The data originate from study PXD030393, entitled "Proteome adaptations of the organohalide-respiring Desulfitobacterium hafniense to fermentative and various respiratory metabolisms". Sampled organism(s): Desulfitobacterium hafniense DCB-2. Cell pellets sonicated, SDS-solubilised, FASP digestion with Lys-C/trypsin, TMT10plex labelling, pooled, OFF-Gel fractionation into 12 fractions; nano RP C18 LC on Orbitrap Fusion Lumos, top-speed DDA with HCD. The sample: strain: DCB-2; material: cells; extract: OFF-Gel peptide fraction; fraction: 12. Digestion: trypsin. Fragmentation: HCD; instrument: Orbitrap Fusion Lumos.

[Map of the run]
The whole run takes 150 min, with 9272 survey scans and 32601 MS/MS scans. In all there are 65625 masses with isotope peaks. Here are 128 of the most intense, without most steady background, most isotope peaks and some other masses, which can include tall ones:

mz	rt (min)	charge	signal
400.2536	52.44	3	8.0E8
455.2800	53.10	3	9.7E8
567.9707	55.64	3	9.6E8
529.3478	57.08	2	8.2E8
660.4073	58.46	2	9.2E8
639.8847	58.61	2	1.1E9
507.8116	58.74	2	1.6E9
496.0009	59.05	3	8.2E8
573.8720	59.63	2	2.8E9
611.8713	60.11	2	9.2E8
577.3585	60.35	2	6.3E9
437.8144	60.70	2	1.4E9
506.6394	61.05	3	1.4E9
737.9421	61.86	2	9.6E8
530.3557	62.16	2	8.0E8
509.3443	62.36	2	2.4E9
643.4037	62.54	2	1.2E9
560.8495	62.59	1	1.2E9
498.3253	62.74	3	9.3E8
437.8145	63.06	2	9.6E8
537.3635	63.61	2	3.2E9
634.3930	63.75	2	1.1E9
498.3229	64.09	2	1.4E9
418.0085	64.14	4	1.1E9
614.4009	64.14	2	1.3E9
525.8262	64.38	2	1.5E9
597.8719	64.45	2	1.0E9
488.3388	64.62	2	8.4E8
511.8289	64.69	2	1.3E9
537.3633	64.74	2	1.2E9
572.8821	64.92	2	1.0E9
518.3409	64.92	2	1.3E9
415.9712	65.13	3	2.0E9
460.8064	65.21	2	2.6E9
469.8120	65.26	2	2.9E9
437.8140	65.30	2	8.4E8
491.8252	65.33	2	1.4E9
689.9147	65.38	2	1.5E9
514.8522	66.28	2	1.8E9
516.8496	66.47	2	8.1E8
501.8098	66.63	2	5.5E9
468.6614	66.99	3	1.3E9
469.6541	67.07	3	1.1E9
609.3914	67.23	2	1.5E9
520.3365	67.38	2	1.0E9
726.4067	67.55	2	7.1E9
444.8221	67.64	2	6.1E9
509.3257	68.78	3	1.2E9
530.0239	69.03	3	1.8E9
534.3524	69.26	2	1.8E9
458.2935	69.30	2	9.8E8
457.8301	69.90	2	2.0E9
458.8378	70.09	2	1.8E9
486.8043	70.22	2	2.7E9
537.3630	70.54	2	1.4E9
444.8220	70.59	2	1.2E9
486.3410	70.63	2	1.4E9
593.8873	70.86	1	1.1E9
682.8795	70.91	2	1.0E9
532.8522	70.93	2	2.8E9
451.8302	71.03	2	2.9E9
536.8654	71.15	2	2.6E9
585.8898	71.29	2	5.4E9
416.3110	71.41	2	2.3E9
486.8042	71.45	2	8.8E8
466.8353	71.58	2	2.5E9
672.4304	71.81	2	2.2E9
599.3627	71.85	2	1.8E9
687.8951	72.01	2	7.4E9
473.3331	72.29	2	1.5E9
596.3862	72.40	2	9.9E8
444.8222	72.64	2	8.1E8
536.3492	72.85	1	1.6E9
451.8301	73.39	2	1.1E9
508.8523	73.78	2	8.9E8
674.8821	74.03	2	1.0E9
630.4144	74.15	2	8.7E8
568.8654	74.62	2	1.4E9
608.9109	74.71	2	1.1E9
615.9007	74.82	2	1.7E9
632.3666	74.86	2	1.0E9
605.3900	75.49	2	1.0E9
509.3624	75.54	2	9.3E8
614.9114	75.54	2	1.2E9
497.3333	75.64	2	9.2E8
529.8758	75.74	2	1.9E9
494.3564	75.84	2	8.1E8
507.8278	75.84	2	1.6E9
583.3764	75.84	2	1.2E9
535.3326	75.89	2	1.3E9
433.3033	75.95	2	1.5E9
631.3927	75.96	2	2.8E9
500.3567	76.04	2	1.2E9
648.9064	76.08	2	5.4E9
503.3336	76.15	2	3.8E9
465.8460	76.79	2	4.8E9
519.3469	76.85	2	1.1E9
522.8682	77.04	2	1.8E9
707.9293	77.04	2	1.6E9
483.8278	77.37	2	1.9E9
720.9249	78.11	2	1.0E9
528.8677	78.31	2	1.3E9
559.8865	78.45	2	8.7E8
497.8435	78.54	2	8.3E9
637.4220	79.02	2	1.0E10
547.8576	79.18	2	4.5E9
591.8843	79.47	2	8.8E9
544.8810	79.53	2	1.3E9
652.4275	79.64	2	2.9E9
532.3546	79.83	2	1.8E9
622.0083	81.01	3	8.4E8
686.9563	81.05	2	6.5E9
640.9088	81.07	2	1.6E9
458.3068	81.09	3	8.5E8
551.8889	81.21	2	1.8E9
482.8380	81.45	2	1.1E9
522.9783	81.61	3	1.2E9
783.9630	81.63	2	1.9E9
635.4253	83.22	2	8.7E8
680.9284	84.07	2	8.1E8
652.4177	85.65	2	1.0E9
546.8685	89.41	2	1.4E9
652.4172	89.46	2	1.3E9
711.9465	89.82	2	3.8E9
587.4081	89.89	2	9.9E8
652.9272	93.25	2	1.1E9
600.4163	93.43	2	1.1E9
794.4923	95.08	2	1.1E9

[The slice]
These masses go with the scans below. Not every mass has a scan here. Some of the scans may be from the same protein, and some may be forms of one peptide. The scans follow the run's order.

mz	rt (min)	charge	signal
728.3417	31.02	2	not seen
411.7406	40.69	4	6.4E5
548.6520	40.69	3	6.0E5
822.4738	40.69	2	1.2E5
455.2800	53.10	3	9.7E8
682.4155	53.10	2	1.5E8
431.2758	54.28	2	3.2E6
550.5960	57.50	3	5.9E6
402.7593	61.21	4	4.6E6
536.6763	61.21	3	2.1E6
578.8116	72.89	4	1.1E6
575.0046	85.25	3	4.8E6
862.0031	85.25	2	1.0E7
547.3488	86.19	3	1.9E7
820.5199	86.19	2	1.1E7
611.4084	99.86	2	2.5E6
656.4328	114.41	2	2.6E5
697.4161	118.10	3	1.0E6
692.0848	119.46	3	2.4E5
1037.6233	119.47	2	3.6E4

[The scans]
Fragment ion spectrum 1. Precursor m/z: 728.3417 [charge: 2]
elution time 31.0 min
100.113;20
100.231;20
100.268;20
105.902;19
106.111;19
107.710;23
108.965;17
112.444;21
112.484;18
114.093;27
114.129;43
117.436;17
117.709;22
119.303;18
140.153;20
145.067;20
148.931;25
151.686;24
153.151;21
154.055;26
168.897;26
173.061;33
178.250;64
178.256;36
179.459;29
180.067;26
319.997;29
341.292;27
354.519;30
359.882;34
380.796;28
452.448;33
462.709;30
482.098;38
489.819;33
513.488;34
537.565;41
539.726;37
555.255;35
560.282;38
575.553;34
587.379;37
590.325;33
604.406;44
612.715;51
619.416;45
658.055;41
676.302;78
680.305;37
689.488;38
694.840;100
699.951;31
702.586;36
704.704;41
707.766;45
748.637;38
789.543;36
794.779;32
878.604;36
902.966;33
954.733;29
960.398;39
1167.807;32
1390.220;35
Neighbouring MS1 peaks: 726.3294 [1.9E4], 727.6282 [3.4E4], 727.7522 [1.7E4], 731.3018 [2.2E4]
Suggested sequence: not identified

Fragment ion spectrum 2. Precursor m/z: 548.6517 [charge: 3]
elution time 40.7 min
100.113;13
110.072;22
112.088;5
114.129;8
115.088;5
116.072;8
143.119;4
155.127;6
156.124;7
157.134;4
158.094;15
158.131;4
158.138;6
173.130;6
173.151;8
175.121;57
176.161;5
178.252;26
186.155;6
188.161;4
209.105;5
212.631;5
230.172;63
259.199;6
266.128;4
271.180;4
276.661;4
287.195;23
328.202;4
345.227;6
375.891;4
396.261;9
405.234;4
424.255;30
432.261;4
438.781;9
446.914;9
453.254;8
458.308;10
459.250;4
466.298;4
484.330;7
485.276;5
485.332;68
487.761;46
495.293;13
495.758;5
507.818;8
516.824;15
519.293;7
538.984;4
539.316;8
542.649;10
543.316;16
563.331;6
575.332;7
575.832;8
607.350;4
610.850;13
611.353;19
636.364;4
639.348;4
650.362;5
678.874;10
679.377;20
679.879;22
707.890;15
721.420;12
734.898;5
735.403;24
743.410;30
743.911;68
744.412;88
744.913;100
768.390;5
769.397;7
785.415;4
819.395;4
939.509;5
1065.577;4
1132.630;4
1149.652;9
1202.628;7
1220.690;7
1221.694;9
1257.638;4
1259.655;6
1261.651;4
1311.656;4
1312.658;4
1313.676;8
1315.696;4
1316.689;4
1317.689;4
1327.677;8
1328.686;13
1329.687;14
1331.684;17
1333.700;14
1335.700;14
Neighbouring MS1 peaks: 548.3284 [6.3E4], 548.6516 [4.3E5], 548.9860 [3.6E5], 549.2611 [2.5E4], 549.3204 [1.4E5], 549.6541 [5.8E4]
Suggested sequence: (+229.16)-GHAGSEK(+229.16)SSGLR (prob. 0.99)
Protein: Small ribosomal subunit protein uS19 (rpsS, B8G1X0)
Peaks accounted for: 110.072 (Imm-H), 112.088 (Imm-R-NH3), 158.094 (y1-NH3), 175.121 (y1), 212.631 (b2 2+), 230.172 (whole tag), 259.199 (a1), 266.128 (internal HAG), 271.180 (y2-NH3), 276.661 (b4 2+), 287.195 (b1), 328.202 (y3-NH3), 345.227 (y3), 396.261 (a2), 424.255 (b2), 432.261 (y4), 438.781 (y6 2+), 453.254 (y11 3+), 495.293 (b3), 519.293 (y5), 542.649 (prec-H2O 3+), 563.331 (b7 2+), 575.332 (y9 2+), 575.832 (y9 2+ isotope), 610.850 (y10 2+), 611.353 (a5), 639.348 (b5), 650.362 (b9 2+), 678.874 (b10 2+), 679.377 (y11 2+), 679.879 (y11 2+ isotope), 768.390 (b6), 1132.630 (y9-NH3), 1149.652 (y9), 1220.690 (y10), 1221.694 (y10 isotope)

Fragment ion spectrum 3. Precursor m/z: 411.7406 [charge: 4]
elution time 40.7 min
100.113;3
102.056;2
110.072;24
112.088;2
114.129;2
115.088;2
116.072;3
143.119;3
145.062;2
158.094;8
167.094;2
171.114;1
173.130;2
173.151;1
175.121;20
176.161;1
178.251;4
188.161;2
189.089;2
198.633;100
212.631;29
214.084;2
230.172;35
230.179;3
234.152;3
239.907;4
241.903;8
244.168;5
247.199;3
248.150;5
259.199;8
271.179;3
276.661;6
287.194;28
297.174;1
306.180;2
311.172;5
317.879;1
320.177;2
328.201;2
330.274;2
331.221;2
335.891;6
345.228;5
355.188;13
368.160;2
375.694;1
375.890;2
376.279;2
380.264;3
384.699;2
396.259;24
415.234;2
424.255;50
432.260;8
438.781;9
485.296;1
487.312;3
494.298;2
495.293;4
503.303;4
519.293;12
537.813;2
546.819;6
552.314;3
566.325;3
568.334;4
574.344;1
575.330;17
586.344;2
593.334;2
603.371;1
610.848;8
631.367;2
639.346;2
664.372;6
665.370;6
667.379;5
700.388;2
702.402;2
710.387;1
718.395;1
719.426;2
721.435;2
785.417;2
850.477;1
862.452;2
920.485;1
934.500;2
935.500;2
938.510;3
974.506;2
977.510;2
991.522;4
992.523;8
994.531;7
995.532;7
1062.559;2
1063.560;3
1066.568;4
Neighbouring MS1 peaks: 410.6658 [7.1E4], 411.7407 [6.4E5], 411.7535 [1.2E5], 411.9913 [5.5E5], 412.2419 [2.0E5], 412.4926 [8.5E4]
The same neutral mass as scan 2, at another charge and at about the same time. Shared peaks include scan 2's b5, y1, y3, y4, y5, y6 2+, y9 2+ and y10 2+.
Suggested sequence: (+229.16)-GHAGSEK(+229.16)SSGLR (prob. 0.99)
Protein: Small ribosomal subunit protein uS19 (rpsS, B8G1X0)
Peaks accounted for: 102.056 (Imm-E), 110.072 (Imm-H), 112.088 (Imm-R-NH3), 143.119 (internal GL-CO), 145.062 (internal GS), 158.094 (y1-NH3), 171.114 (internal GL), 175.121 (y1), 212.631 (b2 2+), 230.172 (whole tag), 248.150 (b3 2+), 259.199 (a1), 271.179 (y2-NH3), 276.661 (b4 2+), 287.194 (b1), 311.172 (b5-H2O 2+), 320.177 (b5 2+), 328.201 (y3-NH3), 345.228 (y3), 375.694 (b6-H2O 2+), 375.890 (b7 3+), 384.699 (b6 2+), 396.259 (a2), 415.234 (y4-NH3), 424.255 (b2), 432.260 (y4), 438.781 (y6 2+), 487.312 (internal EK(+229.16)), 494.298 (y7-H2O 2+), 495.293 (b3), 503.303 (y7 2+), 519.293 (y5), 537.813 (y8-H2O 2+), 546.819 (y8 2+), 552.314 (b4), 566.325 (y9-H2O 2+), 574.344 (internal SEK(+229.16)), 575.330 (y9 2+), 610.848 (y10 2+), 631.367 (internal GSEK(+229.16)), 639.346 (b5)

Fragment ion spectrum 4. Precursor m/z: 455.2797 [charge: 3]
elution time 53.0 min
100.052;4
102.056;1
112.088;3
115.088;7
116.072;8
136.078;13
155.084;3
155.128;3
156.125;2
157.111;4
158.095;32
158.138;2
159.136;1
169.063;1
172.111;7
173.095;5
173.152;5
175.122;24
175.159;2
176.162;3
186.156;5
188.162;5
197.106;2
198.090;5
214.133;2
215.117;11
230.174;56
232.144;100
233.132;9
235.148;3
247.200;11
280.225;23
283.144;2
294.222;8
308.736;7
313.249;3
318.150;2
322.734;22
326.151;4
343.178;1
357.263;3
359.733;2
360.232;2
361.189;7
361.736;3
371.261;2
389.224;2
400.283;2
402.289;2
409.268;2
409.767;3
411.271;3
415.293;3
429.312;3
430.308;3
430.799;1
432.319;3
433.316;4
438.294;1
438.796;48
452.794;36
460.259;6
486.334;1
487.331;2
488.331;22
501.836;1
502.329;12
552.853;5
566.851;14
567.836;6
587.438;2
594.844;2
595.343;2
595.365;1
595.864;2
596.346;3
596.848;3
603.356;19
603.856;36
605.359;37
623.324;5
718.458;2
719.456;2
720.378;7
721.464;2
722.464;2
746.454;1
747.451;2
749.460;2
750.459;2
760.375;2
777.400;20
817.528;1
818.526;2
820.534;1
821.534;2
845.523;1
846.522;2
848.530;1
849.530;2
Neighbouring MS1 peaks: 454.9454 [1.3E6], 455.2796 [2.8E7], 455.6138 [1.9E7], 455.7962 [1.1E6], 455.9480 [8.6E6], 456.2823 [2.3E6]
Suggested sequence: (+229.16)-K(+229.16)GPYVEGR (prob. 0.99)
Protein: Small ribosomal subunit protein uS19 (rpsS, B8G1X0)
Peaks accounted for: 102.056 (Imm-E), 112.088 (Imm-R-NH3), 136.078 (Imm-Y), 155.084 (internal GP), 157.111 (y1-H2O), 158.095 (y1-NH3), 175.122 (y1), 214.133 (y2-H2O), 215.117 (y2-NH3), 230.174 (whole tag), 232.144 (y2), 294.222 (b1 2+), 318.150 (internal GPY), 322.734 (b2 2+), 343.178 (y3-H2O), 361.189 (y3), 371.261 (b3 2+), 452.794 (b4 2+), 460.259 (y4), 502.329 (b5 2+), 566.851 (b6 2+), 587.438 (b1), 595.365 (b7 2+), 623.324 (y5), 720.378 (y6), 760.375 (y7-NH3), 777.400 (y7)

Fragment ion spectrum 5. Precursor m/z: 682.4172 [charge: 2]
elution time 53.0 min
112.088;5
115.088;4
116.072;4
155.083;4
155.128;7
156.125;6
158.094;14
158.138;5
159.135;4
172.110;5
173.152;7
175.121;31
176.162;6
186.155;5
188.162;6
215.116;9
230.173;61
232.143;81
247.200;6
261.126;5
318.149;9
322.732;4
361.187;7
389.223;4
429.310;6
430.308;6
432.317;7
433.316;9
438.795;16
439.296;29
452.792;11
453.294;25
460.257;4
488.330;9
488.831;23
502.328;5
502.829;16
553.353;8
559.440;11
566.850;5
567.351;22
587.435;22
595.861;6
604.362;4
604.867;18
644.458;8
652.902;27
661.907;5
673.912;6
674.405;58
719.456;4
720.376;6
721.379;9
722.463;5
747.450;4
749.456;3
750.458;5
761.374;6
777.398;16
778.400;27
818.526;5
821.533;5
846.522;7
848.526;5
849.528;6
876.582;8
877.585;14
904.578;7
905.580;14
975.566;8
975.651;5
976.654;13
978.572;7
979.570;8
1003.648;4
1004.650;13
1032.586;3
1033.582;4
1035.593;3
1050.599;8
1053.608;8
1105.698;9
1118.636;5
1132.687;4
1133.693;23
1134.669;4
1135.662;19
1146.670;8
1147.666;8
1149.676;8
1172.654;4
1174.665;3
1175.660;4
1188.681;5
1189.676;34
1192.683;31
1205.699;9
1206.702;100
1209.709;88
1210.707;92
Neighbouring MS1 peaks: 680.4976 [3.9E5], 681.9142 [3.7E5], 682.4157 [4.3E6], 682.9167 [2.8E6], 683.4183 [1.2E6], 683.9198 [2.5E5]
The same neutral mass as scan 4, at another charge and at about the same time. The peaks in common include that scan's b5 2+, b6 2+, y1, y2, y3, y4, y6 and y7.
Suggested sequence: (+229.16)-K(+229.16)GPYVEGR (prob. 0.99)
Protein: Small ribosomal subunit protein uS19 (rpsS, B8G1X0)
Peaks accounted for: 112.088 (Imm-R-NH3), 158.094 (y1-NH3), 175.121 (y1), 215.116 (y2-NH3), 230.173 (whole tag), 232.143 (y2), 318.149 (internal GPY), 361.187 (y3), 452.792 (b4 2+), 460.257 (y4), 502.328 (b5 2+), 559.440 (a1), 566.850 (b6 2+), 587.435 (b1), 644.458 (b2), 720.376 (y6), 777.398 (y7), 876.582 (a4), 904.578 (b4), 975.651 (a5), 1003.648 (b5), 1132.687 (b6)

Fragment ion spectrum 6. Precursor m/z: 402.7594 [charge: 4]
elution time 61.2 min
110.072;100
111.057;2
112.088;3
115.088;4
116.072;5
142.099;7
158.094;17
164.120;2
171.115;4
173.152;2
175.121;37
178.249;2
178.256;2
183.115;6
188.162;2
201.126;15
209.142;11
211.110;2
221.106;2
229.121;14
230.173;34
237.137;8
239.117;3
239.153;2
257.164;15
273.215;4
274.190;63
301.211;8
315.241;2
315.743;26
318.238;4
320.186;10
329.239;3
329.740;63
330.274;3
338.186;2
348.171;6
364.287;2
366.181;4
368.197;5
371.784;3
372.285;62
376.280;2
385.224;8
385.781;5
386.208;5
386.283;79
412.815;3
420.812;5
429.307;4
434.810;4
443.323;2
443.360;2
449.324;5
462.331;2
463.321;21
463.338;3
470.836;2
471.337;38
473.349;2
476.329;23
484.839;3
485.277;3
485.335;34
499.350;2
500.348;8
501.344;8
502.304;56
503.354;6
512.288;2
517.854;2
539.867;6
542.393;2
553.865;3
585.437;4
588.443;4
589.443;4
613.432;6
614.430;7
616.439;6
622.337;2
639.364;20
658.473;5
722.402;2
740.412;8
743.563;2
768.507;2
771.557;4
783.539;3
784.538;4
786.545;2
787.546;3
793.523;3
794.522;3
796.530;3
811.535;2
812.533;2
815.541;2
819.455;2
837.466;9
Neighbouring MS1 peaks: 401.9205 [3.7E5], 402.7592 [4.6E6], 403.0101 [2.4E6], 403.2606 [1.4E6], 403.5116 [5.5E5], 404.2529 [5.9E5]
Suggested sequence: (+229.16)-AK(+229.16)LPTHVEVR (prob. 0.99)
Protein: mRNA interferase (Dhaf_1348, B8G286)
Peaks accounted for: 110.072 (Imm-H), 112.088 (Imm-R-NH3), 158.094 (y1-NH3), 175.121 (y1), 201.126 (internal VE-CO), 209.142 (internal HV-CO), 211.110 (internal VE-H2O), 221.106 (internal TH-H2O), 229.121 (internal VE), 230.173 (whole tag), 237.137 (internal HV), 239.117 (internal TH), 257.164 (y2-NH3), 273.215 (a1), 274.190 (y2), 301.211 (b1), 320.186 (y5 2+), 329.740 (b2 2+), 338.186 (internal THV), 348.171 (internal HVE-H2O), 366.181 (internal HVE), 385.224 (y3-H2O), 386.208 (y3-NH3), 386.283 (b3 2+), 434.810 (b4 2+), 476.329 (b5-H2O 2+), 485.277 (y4-NH3), 485.335 (b5 2+), 502.304 (y4), 553.865 (b6 2+), 622.337 (y5-NH3), 639.364 (y5), 658.473 (b2), 722.402 (y6-H2O), 740.412 (y6), 743.563 (a3), 771.557 (b3), 819.455 (y7-H2O), 837.466 (y7)

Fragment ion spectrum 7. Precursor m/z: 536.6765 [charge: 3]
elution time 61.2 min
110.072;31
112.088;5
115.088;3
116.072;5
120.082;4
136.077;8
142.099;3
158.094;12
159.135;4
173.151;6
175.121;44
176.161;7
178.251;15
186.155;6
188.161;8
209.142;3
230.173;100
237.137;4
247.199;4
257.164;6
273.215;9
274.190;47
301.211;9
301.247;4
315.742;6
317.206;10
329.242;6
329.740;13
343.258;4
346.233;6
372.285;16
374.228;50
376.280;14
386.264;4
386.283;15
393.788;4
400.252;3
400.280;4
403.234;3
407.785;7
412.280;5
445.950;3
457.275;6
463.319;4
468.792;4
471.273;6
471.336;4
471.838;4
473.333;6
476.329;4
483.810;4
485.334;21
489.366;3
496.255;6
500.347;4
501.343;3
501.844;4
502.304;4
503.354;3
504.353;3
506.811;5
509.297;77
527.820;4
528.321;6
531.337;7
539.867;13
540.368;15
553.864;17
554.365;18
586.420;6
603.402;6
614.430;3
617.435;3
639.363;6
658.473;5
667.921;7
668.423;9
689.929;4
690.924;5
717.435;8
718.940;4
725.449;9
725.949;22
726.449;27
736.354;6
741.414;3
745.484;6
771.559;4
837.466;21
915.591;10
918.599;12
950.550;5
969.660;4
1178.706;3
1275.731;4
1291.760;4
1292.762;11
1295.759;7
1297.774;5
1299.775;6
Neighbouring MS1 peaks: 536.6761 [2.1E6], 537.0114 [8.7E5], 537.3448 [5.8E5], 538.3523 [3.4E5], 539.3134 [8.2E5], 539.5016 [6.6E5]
Same neutral mass as scan 6, in a different charge state and at about the same time. Shared peaks include scan 6's b3 2+, b5 2+, b6 2+, y1, y2, y4, y5 and y7.
Suggested sequence: (+229.16)-AK(+229.16)LPTHVEVR (prob. 0.99)
Protein: mRNA interferase (Dhaf_1348, B8G286)
Peaks accounted for: 110.072 (Imm-H), 112.088 (Imm-R-NH3), 158.094 (y1-NH3), 175.121 (y1), 230.173 (whole tag), 257.164 (y2-NH3), 273.215 (a1), 274.190 (y2), 301.211 (b1), 329.740 (b2 2+), 386.283 (b3 2+), 403.234 (y3), 476.329 (b5-H2O 2+), 485.334 (b5 2+), 502.304 (y4), 553.864 (b6 2+), 554.365 (b6 2+ isotope), 603.402 (b7 2+), 639.363 (y5), 658.473 (b2), 667.921 (b8 2+), 668.423 (b8 2+ isotope), 771.559 (b3), 837.466 (y7), 950.550 (y8), 969.660 (b5)

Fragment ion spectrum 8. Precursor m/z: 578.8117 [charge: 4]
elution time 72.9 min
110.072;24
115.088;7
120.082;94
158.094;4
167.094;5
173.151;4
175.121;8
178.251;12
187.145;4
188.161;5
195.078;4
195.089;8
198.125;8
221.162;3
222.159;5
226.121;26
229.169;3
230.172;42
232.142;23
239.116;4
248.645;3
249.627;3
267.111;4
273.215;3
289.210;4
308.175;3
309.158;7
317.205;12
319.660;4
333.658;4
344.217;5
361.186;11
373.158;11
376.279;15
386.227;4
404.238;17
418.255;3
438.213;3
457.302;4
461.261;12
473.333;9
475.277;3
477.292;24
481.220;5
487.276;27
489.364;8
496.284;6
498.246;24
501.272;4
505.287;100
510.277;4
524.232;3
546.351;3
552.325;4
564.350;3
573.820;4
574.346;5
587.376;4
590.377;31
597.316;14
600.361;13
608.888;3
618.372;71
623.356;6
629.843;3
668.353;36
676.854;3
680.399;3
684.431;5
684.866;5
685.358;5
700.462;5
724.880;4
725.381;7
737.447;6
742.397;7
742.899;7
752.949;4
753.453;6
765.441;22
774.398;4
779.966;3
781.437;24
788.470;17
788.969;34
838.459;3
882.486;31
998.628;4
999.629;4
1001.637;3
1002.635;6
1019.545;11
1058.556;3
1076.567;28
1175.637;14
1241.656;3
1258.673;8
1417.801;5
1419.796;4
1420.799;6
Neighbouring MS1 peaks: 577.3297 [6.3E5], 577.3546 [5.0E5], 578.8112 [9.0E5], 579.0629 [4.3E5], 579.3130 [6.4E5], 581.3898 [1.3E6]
Suggested sequence: (+229.16)-SSTIFPQM(+15.99)VGHTIAVHEGR (prob. 0.99)
Protein: Small ribosomal subunit protein uS19 (rpsS, B8G1X0)
Peaks accounted for: 110.072 (Imm-H), 120.082 (Imm-F), 158.094 (y1-NH3), 167.094 (internal GH-CO), 175.121 (y1), 195.089 (internal GH), 198.125 (internal PQ-CO), 226.121 (internal PQ), 230.172 (whole tag), 232.142 (y2), 239.116 (internal HT), 249.627 (y4 2+), 267.111 (internal HE), 289.210 (a1), 308.175 (internal AVH), 317.205 (b1), 361.186 (y3), 373.158 (internal PQM(+15.99)), 386.227 (b2-H2O), 404.238 (b2), 477.292 (a3), 481.220 (y4-NH3), 487.276 (b3-H2O), 498.246 (y4), 501.272 (y9-H2O 2+), 505.287 (b3), 510.277 (y9 2+), 590.377 (a4), 597.316 (y5), 600.361 (b4-H2O), 618.372 (b4), 668.353 (y6), 737.447 (a5), 742.397 (y14-CH4SO 2+), 742.899 (y14-CH4SO 2+ isotope), 765.441 (b5), 774.398 (y14 2+), 781.437 (y7), 882.486 (y8), 1019.545 (y9), 1058.556 (y10-H2O), 1076.567 (y10), 1175.637 (y11), 1258.673 (y12-CH4SO)

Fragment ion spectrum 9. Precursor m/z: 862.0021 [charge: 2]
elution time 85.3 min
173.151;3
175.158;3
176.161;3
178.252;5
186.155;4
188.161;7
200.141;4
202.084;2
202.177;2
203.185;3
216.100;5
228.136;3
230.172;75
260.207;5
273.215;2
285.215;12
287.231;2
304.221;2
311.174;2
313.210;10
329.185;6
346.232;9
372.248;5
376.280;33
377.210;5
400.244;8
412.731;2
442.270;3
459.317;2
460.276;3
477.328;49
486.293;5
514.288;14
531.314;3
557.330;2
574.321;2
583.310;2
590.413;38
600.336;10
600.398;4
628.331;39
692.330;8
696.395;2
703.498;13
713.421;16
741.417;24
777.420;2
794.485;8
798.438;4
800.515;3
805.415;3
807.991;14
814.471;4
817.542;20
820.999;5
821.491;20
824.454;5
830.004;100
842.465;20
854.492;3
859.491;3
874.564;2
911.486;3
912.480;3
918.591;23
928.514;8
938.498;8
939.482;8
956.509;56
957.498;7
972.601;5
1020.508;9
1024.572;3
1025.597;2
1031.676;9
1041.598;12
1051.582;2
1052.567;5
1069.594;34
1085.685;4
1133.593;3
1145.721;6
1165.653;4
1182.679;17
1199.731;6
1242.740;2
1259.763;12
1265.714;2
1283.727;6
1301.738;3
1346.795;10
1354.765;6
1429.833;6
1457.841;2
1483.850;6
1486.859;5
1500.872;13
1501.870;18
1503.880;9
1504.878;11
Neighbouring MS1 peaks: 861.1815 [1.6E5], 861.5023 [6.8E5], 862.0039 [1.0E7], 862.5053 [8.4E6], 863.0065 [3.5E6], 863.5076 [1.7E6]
Suggested sequence: (+229.16)-M(+15.99)SNNLTNIITK(+229.16) (prob. 0.99)
Protein: Accessory gene regulator B (Dhaf_0915, B8FY91)
Peaks accounted for: 230.172 (whole tag), 311.174 (internal NLT-H2O), 329.185 (internal NLT), 376.280 (y1), 377.210 (b1), 400.244 (b2-CH4SO), 442.270 (internal LTNI), 459.317 (y2-H2O), 477.328 (y2), 514.288 (b3-CH4SO), 590.413 (y3), 628.331 (b4-CH4SO), 692.330 (b4), 703.498 (y4), 741.417 (b5-CH4SO), 777.420 (a5), 800.515 (y5-NH3), 805.415 (b5), 817.542 (y5), 830.004 (prec-CH4SO 2+), 842.465 (b6-CH4SO), 918.591 (y6), 956.509 (b7-CH4SO), 1020.508 (b7), 1031.676 (y7), 1069.594 (b8-CH4SO), 1133.593 (b8), 1145.721 (y8), 1182.679 (b9-CH4SO), 1242.740 (y9-NH3), 1259.763 (y9), 1283.727 (b10-CH4SO), 1346.795 (y10)

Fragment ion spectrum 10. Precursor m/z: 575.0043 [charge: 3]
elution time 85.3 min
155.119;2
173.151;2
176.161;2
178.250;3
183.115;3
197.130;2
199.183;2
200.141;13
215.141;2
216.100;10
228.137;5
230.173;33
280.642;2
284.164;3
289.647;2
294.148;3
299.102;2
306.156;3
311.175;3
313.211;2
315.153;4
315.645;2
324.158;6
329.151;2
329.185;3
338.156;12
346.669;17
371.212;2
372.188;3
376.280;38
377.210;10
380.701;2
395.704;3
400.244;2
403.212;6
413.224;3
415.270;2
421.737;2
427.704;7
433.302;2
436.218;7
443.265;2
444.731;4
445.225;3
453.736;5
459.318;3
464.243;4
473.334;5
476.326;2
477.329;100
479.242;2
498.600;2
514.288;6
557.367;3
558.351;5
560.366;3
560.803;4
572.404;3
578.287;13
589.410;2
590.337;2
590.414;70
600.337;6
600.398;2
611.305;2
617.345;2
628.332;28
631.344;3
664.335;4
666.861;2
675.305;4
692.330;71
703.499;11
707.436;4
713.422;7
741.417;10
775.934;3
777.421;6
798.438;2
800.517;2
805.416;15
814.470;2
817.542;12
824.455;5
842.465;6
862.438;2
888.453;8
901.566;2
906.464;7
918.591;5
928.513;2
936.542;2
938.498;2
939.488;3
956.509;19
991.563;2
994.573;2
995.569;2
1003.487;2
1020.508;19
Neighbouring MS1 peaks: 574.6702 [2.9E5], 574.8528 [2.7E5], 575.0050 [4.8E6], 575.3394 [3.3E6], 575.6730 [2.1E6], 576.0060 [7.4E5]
Same neutral mass as scan 9, at another charge and at about the same time. The peaks in common include scan 9's b5, b7, y1, y2, y3, y4, y5 and y6.
Suggested sequence: (+229.16)-M(+15.99)SNNLTNIITK(+229.16) (prob. 0.99)
Protein: Accessory gene regulator B (Dhaf_0915, B8FY91)
Peaks accounted for: 197.130 (internal LT-H2O), 200.141 (internal NL-CO), 215.141 (internal LT), 216.100 (internal TN), 228.137 (internal NL), 230.173 (whole tag), 311.175 (internal NLT-H2O), 329.185 (internal NLT), 376.280 (y1), 377.210 (b1), 400.244 (b2-CH4SO), 459.318 (y2-H2O), 464.243 (b2), 477.329 (y2), 514.288 (b3-CH4SO), 572.404 (y3-H2O), 578.287 (b3), 590.414 (y3), 628.332 (b4-CH4SO), 664.335 (a4), 675.305 (b4-NH3), 692.330 (b4), 703.499 (y4), 741.417 (b5-CH4SO), 777.421 (a5), 800.517 (y5-NH3), 805.416 (b5), 817.542 (y5), 842.465 (b6-CH4SO), 888.453 (b6-H2O), 901.566 (y6-NH3), 906.464 (b6), 918.591 (y6), 956.509 (b7-CH4SO), 1003.487 (b7-NH3), 1020.508 (b7)

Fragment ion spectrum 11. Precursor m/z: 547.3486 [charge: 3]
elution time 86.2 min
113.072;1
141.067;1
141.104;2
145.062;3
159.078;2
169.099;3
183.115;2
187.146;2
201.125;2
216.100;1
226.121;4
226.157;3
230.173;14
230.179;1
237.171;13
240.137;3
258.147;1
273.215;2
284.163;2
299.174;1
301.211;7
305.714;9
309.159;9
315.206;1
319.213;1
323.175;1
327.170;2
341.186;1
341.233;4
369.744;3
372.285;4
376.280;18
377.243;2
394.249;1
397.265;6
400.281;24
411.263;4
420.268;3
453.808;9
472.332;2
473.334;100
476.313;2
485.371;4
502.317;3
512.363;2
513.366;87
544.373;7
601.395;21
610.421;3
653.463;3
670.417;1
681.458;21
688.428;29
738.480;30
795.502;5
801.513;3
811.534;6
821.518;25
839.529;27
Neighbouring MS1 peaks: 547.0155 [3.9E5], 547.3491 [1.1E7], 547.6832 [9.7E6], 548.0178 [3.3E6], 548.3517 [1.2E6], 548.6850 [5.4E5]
Suggested sequence: (+229.16)-AVLPAGTLSGAPK(+229.16) (prob. 0.99)
Protein: Anthranilate synthase (Dhaf_4375, B8FVH8)
Peaks accounted for: 141.067 (internal GT-H2O), 141.104 (internal PA-CO), 145.062 (internal SG), 159.078 (internal GT), 169.099 (internal PA), 183.115 (internal LS-H2O), 201.125 (internal LS), 216.100 (internal SGA), 226.121 (internal PAG), 230.173 (whole tag), 237.171 (y2 2+), 240.137 (internal LSG-H2O), 258.147 (internal LSG), 273.215 (a1), 301.211 (b1), 327.170 (internal PAGT), 372.285 (a2), 376.280 (y1), 400.281 (b2), 473.334 (y2), 485.371 (a3), 513.366 (b3), 544.373 (y3), 601.395 (y4), 610.421 (b4), 653.463 (a5), 670.417 (y12 2+), 681.458 (b5), 688.428 (y5), 738.480 (b6), 801.513 (y6), 811.534 (a7), 821.518 (b7-H2O), 839.529 (b7)

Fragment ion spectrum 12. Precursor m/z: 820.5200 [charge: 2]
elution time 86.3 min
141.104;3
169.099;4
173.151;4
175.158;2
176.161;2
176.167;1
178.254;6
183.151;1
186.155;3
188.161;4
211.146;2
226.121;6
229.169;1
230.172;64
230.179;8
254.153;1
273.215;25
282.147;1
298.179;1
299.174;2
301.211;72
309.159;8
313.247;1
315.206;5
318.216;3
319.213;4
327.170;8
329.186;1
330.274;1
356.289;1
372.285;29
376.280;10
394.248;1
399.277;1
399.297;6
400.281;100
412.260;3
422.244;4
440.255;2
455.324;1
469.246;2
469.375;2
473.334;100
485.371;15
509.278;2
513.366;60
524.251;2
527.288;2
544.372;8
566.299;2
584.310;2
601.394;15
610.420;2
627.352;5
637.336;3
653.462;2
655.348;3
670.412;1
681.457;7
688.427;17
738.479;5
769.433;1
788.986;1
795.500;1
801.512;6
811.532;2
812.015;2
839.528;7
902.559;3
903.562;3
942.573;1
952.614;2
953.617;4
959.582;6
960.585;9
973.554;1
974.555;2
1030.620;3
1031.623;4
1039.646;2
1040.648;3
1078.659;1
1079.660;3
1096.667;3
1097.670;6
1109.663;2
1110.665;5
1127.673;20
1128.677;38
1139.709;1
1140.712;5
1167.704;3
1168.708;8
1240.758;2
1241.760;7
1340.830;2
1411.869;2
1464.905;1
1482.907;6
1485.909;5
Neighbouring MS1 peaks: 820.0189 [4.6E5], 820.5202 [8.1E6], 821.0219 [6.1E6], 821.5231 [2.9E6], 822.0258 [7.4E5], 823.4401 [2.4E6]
The same neutral mass as scan 11, in a different charge state and at about the same time. Recurring here: scan 11's b7, y1, y2, y3, y4, y5, y6 and y12 2+.
Suggested sequence: (+229.16)-AVLPAGTLSGAPK(+229.16) (prob. 0.99)
Protein: Anthranilate synthase (Dhaf_4375, B8FVH8)
Peaks accounted for: 141.104 (internal PA-CO), 169.099 (internal PA), 183.151 (internal LP-CO), 211.146 (internal LP), 226.121 (internal PAG), 230.172 (whole tag), 273.215 (a1), 301.211 (b1), 327.170 (internal PAGT), 329.186 (internal LSGA), 372.285 (a2), 376.280 (y1), 400.281 (b2), 440.255 (internal PAGTL), 455.324 (y2-H2O), 473.334 (y2), 485.371 (a3), 513.366 (b3), 527.288 (internal PAGTLS), 544.372 (y3), 601.394 (y4), 610.420 (b4), 653.462 (a5), 670.412 (y12 2+), 681.457 (b5), 688.427 (y5), 738.479 (b6), 801.512 (y6), 811.532 (a7), 839.528 (b7), 902.559 (y7), 952.614 (b8), 959.582 (y8), 1030.620 (y9), 1039.646 (b9), 1078.659 (b10-H2O), 1096.667 (b10), 1109.663 (y10-H2O), 1127.673 (y10), 1139.709 (a11), 1167.704 (b11), 1240.758 (y11)

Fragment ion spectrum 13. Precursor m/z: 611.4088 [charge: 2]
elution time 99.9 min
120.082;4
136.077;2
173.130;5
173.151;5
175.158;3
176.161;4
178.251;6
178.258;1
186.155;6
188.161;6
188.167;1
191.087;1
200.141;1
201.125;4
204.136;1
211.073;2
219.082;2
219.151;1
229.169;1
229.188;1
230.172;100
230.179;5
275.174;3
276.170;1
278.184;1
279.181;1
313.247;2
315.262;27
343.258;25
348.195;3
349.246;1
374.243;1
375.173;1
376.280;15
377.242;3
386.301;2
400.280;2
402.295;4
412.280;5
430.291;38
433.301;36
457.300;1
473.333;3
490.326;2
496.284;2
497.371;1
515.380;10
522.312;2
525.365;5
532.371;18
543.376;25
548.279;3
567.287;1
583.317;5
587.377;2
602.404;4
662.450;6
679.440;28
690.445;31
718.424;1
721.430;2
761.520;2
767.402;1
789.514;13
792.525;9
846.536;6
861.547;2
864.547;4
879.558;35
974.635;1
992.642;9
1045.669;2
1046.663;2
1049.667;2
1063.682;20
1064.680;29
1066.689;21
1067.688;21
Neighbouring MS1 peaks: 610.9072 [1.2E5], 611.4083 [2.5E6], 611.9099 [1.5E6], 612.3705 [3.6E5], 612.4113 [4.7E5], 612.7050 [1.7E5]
Suggested sequence: (+229.16)-ISIFVGK(+229.16) (prob. 0.99)
Protein: Tripartite ATP-independent periplasmic transporter DctQ component (Dhaf_1242, B8G184)
Peaks accounted for: 120.082 (Imm-F), 173.130 (internal SI-CO), 201.125 (internal SI), 230.172 (whole tag), 315.262 (a1), 343.258 (b1), 348.195 (internal SIF), 376.280 (y1), 402.295 (a2), 412.280 (b2-H2O), 430.291 (b2), 433.301 (y2), 515.380 (a3), 525.365 (b3-H2O), 532.371 (y3), 543.376 (b3), 602.404 (prec-H2O 2+), 662.450 (a4), 679.440 (y4), 690.445 (b4), 761.520 (a5), 789.514 (b5), 792.525 (y5), 846.536 (b6), 861.547 (y6-H2O), 879.558 (y6)

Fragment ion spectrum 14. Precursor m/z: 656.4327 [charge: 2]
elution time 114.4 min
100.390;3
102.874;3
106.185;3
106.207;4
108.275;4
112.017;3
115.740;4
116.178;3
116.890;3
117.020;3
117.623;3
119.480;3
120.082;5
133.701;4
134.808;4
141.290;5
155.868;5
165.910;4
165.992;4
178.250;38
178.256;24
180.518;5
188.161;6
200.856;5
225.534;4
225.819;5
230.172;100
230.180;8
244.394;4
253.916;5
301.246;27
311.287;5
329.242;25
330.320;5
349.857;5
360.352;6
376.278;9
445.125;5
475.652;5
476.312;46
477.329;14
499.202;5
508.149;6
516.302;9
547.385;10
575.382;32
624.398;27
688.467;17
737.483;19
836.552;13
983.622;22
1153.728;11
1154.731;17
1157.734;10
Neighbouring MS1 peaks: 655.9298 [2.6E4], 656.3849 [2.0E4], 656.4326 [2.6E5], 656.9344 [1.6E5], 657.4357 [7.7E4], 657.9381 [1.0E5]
Suggested sequence: (+229.16)-VFVLFTK(+229.16) (prob. 0.99)
Protein: Tripartite ATP-independent periplasmic transporter DctQ component (Dhaf_1242, B8G184)
Peaks accounted for: 120.082 (Imm-F), 230.172 (whole tag), 301.246 (a1), 329.242 (b1), 376.278 (y1), 476.312 (b2), 477.329 (y2), 547.385 (a3), 575.382 (b3), 624.398 (y3), 688.467 (b4), 737.483 (y4), 836.552 (y5), 983.622 (y6)

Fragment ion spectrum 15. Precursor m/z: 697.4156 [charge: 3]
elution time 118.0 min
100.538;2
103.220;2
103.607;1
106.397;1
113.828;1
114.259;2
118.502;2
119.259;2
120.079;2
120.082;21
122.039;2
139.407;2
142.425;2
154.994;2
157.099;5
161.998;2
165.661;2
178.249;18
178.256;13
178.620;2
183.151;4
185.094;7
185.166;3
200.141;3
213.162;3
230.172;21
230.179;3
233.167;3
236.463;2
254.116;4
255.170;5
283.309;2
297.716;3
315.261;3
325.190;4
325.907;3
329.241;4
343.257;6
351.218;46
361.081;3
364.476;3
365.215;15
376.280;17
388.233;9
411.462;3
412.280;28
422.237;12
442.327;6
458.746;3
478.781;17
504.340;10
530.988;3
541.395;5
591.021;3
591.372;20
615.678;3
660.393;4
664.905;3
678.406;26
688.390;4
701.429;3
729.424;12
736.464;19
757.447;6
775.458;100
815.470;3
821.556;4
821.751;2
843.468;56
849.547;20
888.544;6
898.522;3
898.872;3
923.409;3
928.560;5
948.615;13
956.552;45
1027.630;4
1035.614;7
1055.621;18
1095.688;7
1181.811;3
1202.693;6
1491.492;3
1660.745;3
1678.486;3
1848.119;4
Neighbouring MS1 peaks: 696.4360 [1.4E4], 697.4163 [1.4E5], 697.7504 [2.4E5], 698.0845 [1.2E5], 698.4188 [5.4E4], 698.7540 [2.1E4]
Suggested sequence: (+229.16)-LC(+57.02)P(+15.99)INLVFLPSSQK(+229.16) (prob. 0.75)
Protein: Anthranilate synthase (Dhaf_4375, B8FVH8), if the peptide is right
Peaks accounted for: 120.082 (Imm-F), 157.099 (internal PS-CO), 185.094 (internal PS), 185.166 (internal LV-CO), 213.162 (internal LV), 230.172 (whole tag), 315.261 (a1), 343.257 (b1), 376.280 (y1), 388.233 (y5 2+), 504.340 (y2), 591.372 (y3), 660.393 (y4-H2O), 678.406 (y4), 701.429 (a4), 729.424 (b4), 757.447 (y5-H2O), 775.458 (y5), 815.470 (a5), 843.468 (b5), 888.544 (y6), 928.560 (a6), 956.552 (b6), 1027.630 (a7), 1035.614 (y7), 1055.621 (b7), 1202.693 (b8)

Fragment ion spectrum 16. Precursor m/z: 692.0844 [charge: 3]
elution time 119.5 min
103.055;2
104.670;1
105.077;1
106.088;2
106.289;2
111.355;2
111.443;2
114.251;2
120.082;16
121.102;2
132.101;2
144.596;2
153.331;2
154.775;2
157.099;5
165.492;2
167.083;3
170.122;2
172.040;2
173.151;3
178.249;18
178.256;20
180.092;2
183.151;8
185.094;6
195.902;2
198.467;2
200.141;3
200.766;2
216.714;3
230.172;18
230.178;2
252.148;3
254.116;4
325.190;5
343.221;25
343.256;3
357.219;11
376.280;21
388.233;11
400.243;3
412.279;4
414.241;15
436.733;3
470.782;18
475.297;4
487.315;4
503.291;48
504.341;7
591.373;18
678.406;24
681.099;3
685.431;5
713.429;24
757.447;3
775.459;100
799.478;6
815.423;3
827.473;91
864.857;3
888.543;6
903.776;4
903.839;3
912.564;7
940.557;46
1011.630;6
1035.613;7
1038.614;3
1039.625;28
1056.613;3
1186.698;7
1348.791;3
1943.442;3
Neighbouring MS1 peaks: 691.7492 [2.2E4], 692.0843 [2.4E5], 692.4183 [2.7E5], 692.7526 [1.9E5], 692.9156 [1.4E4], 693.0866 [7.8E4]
Suggested sequence: (+229.16)-LC(+57.02)PINLVFLPSSQK(+229.16) (prob. 0.99)
Protein: Anthranilate synthase (Dhaf_4375, B8FVH8)
Peaks accounted for: 120.082 (Imm-F), 157.099 (internal PS-CO), 167.083 (internal PS-H2O), 185.094 (internal PS), 230.172 (whole tag), 325.190 (internal PIN), 343.256 (b1), 376.280 (y1), 388.233 (y5 2+), 475.297 (a2), 487.315 (y2-NH3), 503.291 (b2), 504.341 (y2), 591.373 (y3), 678.406 (y4), 685.431 (a4), 713.429 (b4), 757.447 (y5-H2O), 775.459 (y5), 799.478 (a5), 827.473 (b5), 888.543 (y6), 912.564 (a6), 940.557 (b6), 1011.630 (a7), 1035.613 (y7), 1039.625 (b7), 1186.698 (b8)

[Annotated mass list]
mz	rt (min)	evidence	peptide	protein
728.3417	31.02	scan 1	unassigned	-
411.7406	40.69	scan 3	(+229.16)-GHAGSEK(+229.16)SSGLR	rpsS
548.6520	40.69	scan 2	(+229.16)-GHAGSEK(+229.16)SSGLR	rpsS
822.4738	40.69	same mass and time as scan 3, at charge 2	(+229.16)-GHAGSEK(+229.16)SSGLR	rpsS
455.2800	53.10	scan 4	(+229.16)-K(+229.16)GPYVEGR	rpsS
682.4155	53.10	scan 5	(+229.16)-K(+229.16)GPYVEGR	rpsS
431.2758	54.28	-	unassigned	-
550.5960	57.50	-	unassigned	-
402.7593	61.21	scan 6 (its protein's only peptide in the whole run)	(+229.16)-AK(+229.16)LPTHVEVR	mRNA interferase (B8G286) (rests on one peptide)
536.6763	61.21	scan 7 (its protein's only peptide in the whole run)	(+229.16)-AK(+229.16)LPTHVEVR	mRNA interferase (B8G286) (rests on one peptide)
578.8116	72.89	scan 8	(+229.16)-SSTIFPQM(+15.99)VGHTIAVHEGR	rpsS
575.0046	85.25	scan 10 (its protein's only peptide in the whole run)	(+229.16)-M(+15.99)SNNLTNIITK(+229.16)	Accessory gene regulator B (B8FY91) (rests on one peptide)
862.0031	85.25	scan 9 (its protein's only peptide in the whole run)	(+229.16)-M(+15.99)SNNLTNIITK(+229.16)	Accessory gene regulator B (B8FY91) (rests on one peptide)
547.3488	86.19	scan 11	(+229.16)-AVLPAGTLSGAPK(+229.16)	Anthranilate synthase (B8FVH8)
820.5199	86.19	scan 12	(+229.16)-AVLPAGTLSGAPK(+229.16)	Anthranilate synthase (B8FVH8)
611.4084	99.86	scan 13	(+229.16)-ISIFVGK(+229.16)	Tripartite ATP-independent periplasmic transporter DctQ component (B8G184)
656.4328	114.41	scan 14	(+229.16)-VFVLFTK(+229.16)	Tripartite ATP-independent periplasmic transporter DctQ component (B8G184)
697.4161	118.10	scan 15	(+229.16)-LC(+57.02)P(+15.99)INLVFLPSSQK(+229.16) (uncertain)	Anthranilate synthase (B8FVH8), if the peptide is right
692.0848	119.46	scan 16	(+229.16)-LC(+57.02)PINLVFLPSSQK(+229.16)	Anthranilate synthase (B8FVH8)
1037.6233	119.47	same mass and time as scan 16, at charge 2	(+229.16)-LC(+57.02)PINLVFLPSSQK(+229.16)	Anthranilate synthase (B8FVH8)

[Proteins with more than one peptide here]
- Scans 2, 3, 4, 5 and 8: 3 peptides of Small ribosomal subunit protein uS19 (rpsS, B8G1X0). These scans cover residues 7-14, 37-55 and 82-93 of its 93 residues.
- Scans 11, 12 and 16: 2 peptides of Anthranilate synthase (Dhaf_4375, B8FVH8). These scans cover residues 121-134 and 383-395 of its 477 residues. Scan 15 may belong here too.
- Scans 13 and 14: 2 peptides of Tripartite ATP-independent periplasmic transporter DctQ component (Dhaf_1242, B8G184). These scans cover residues 45-51 and 191-197 of its 201 residues.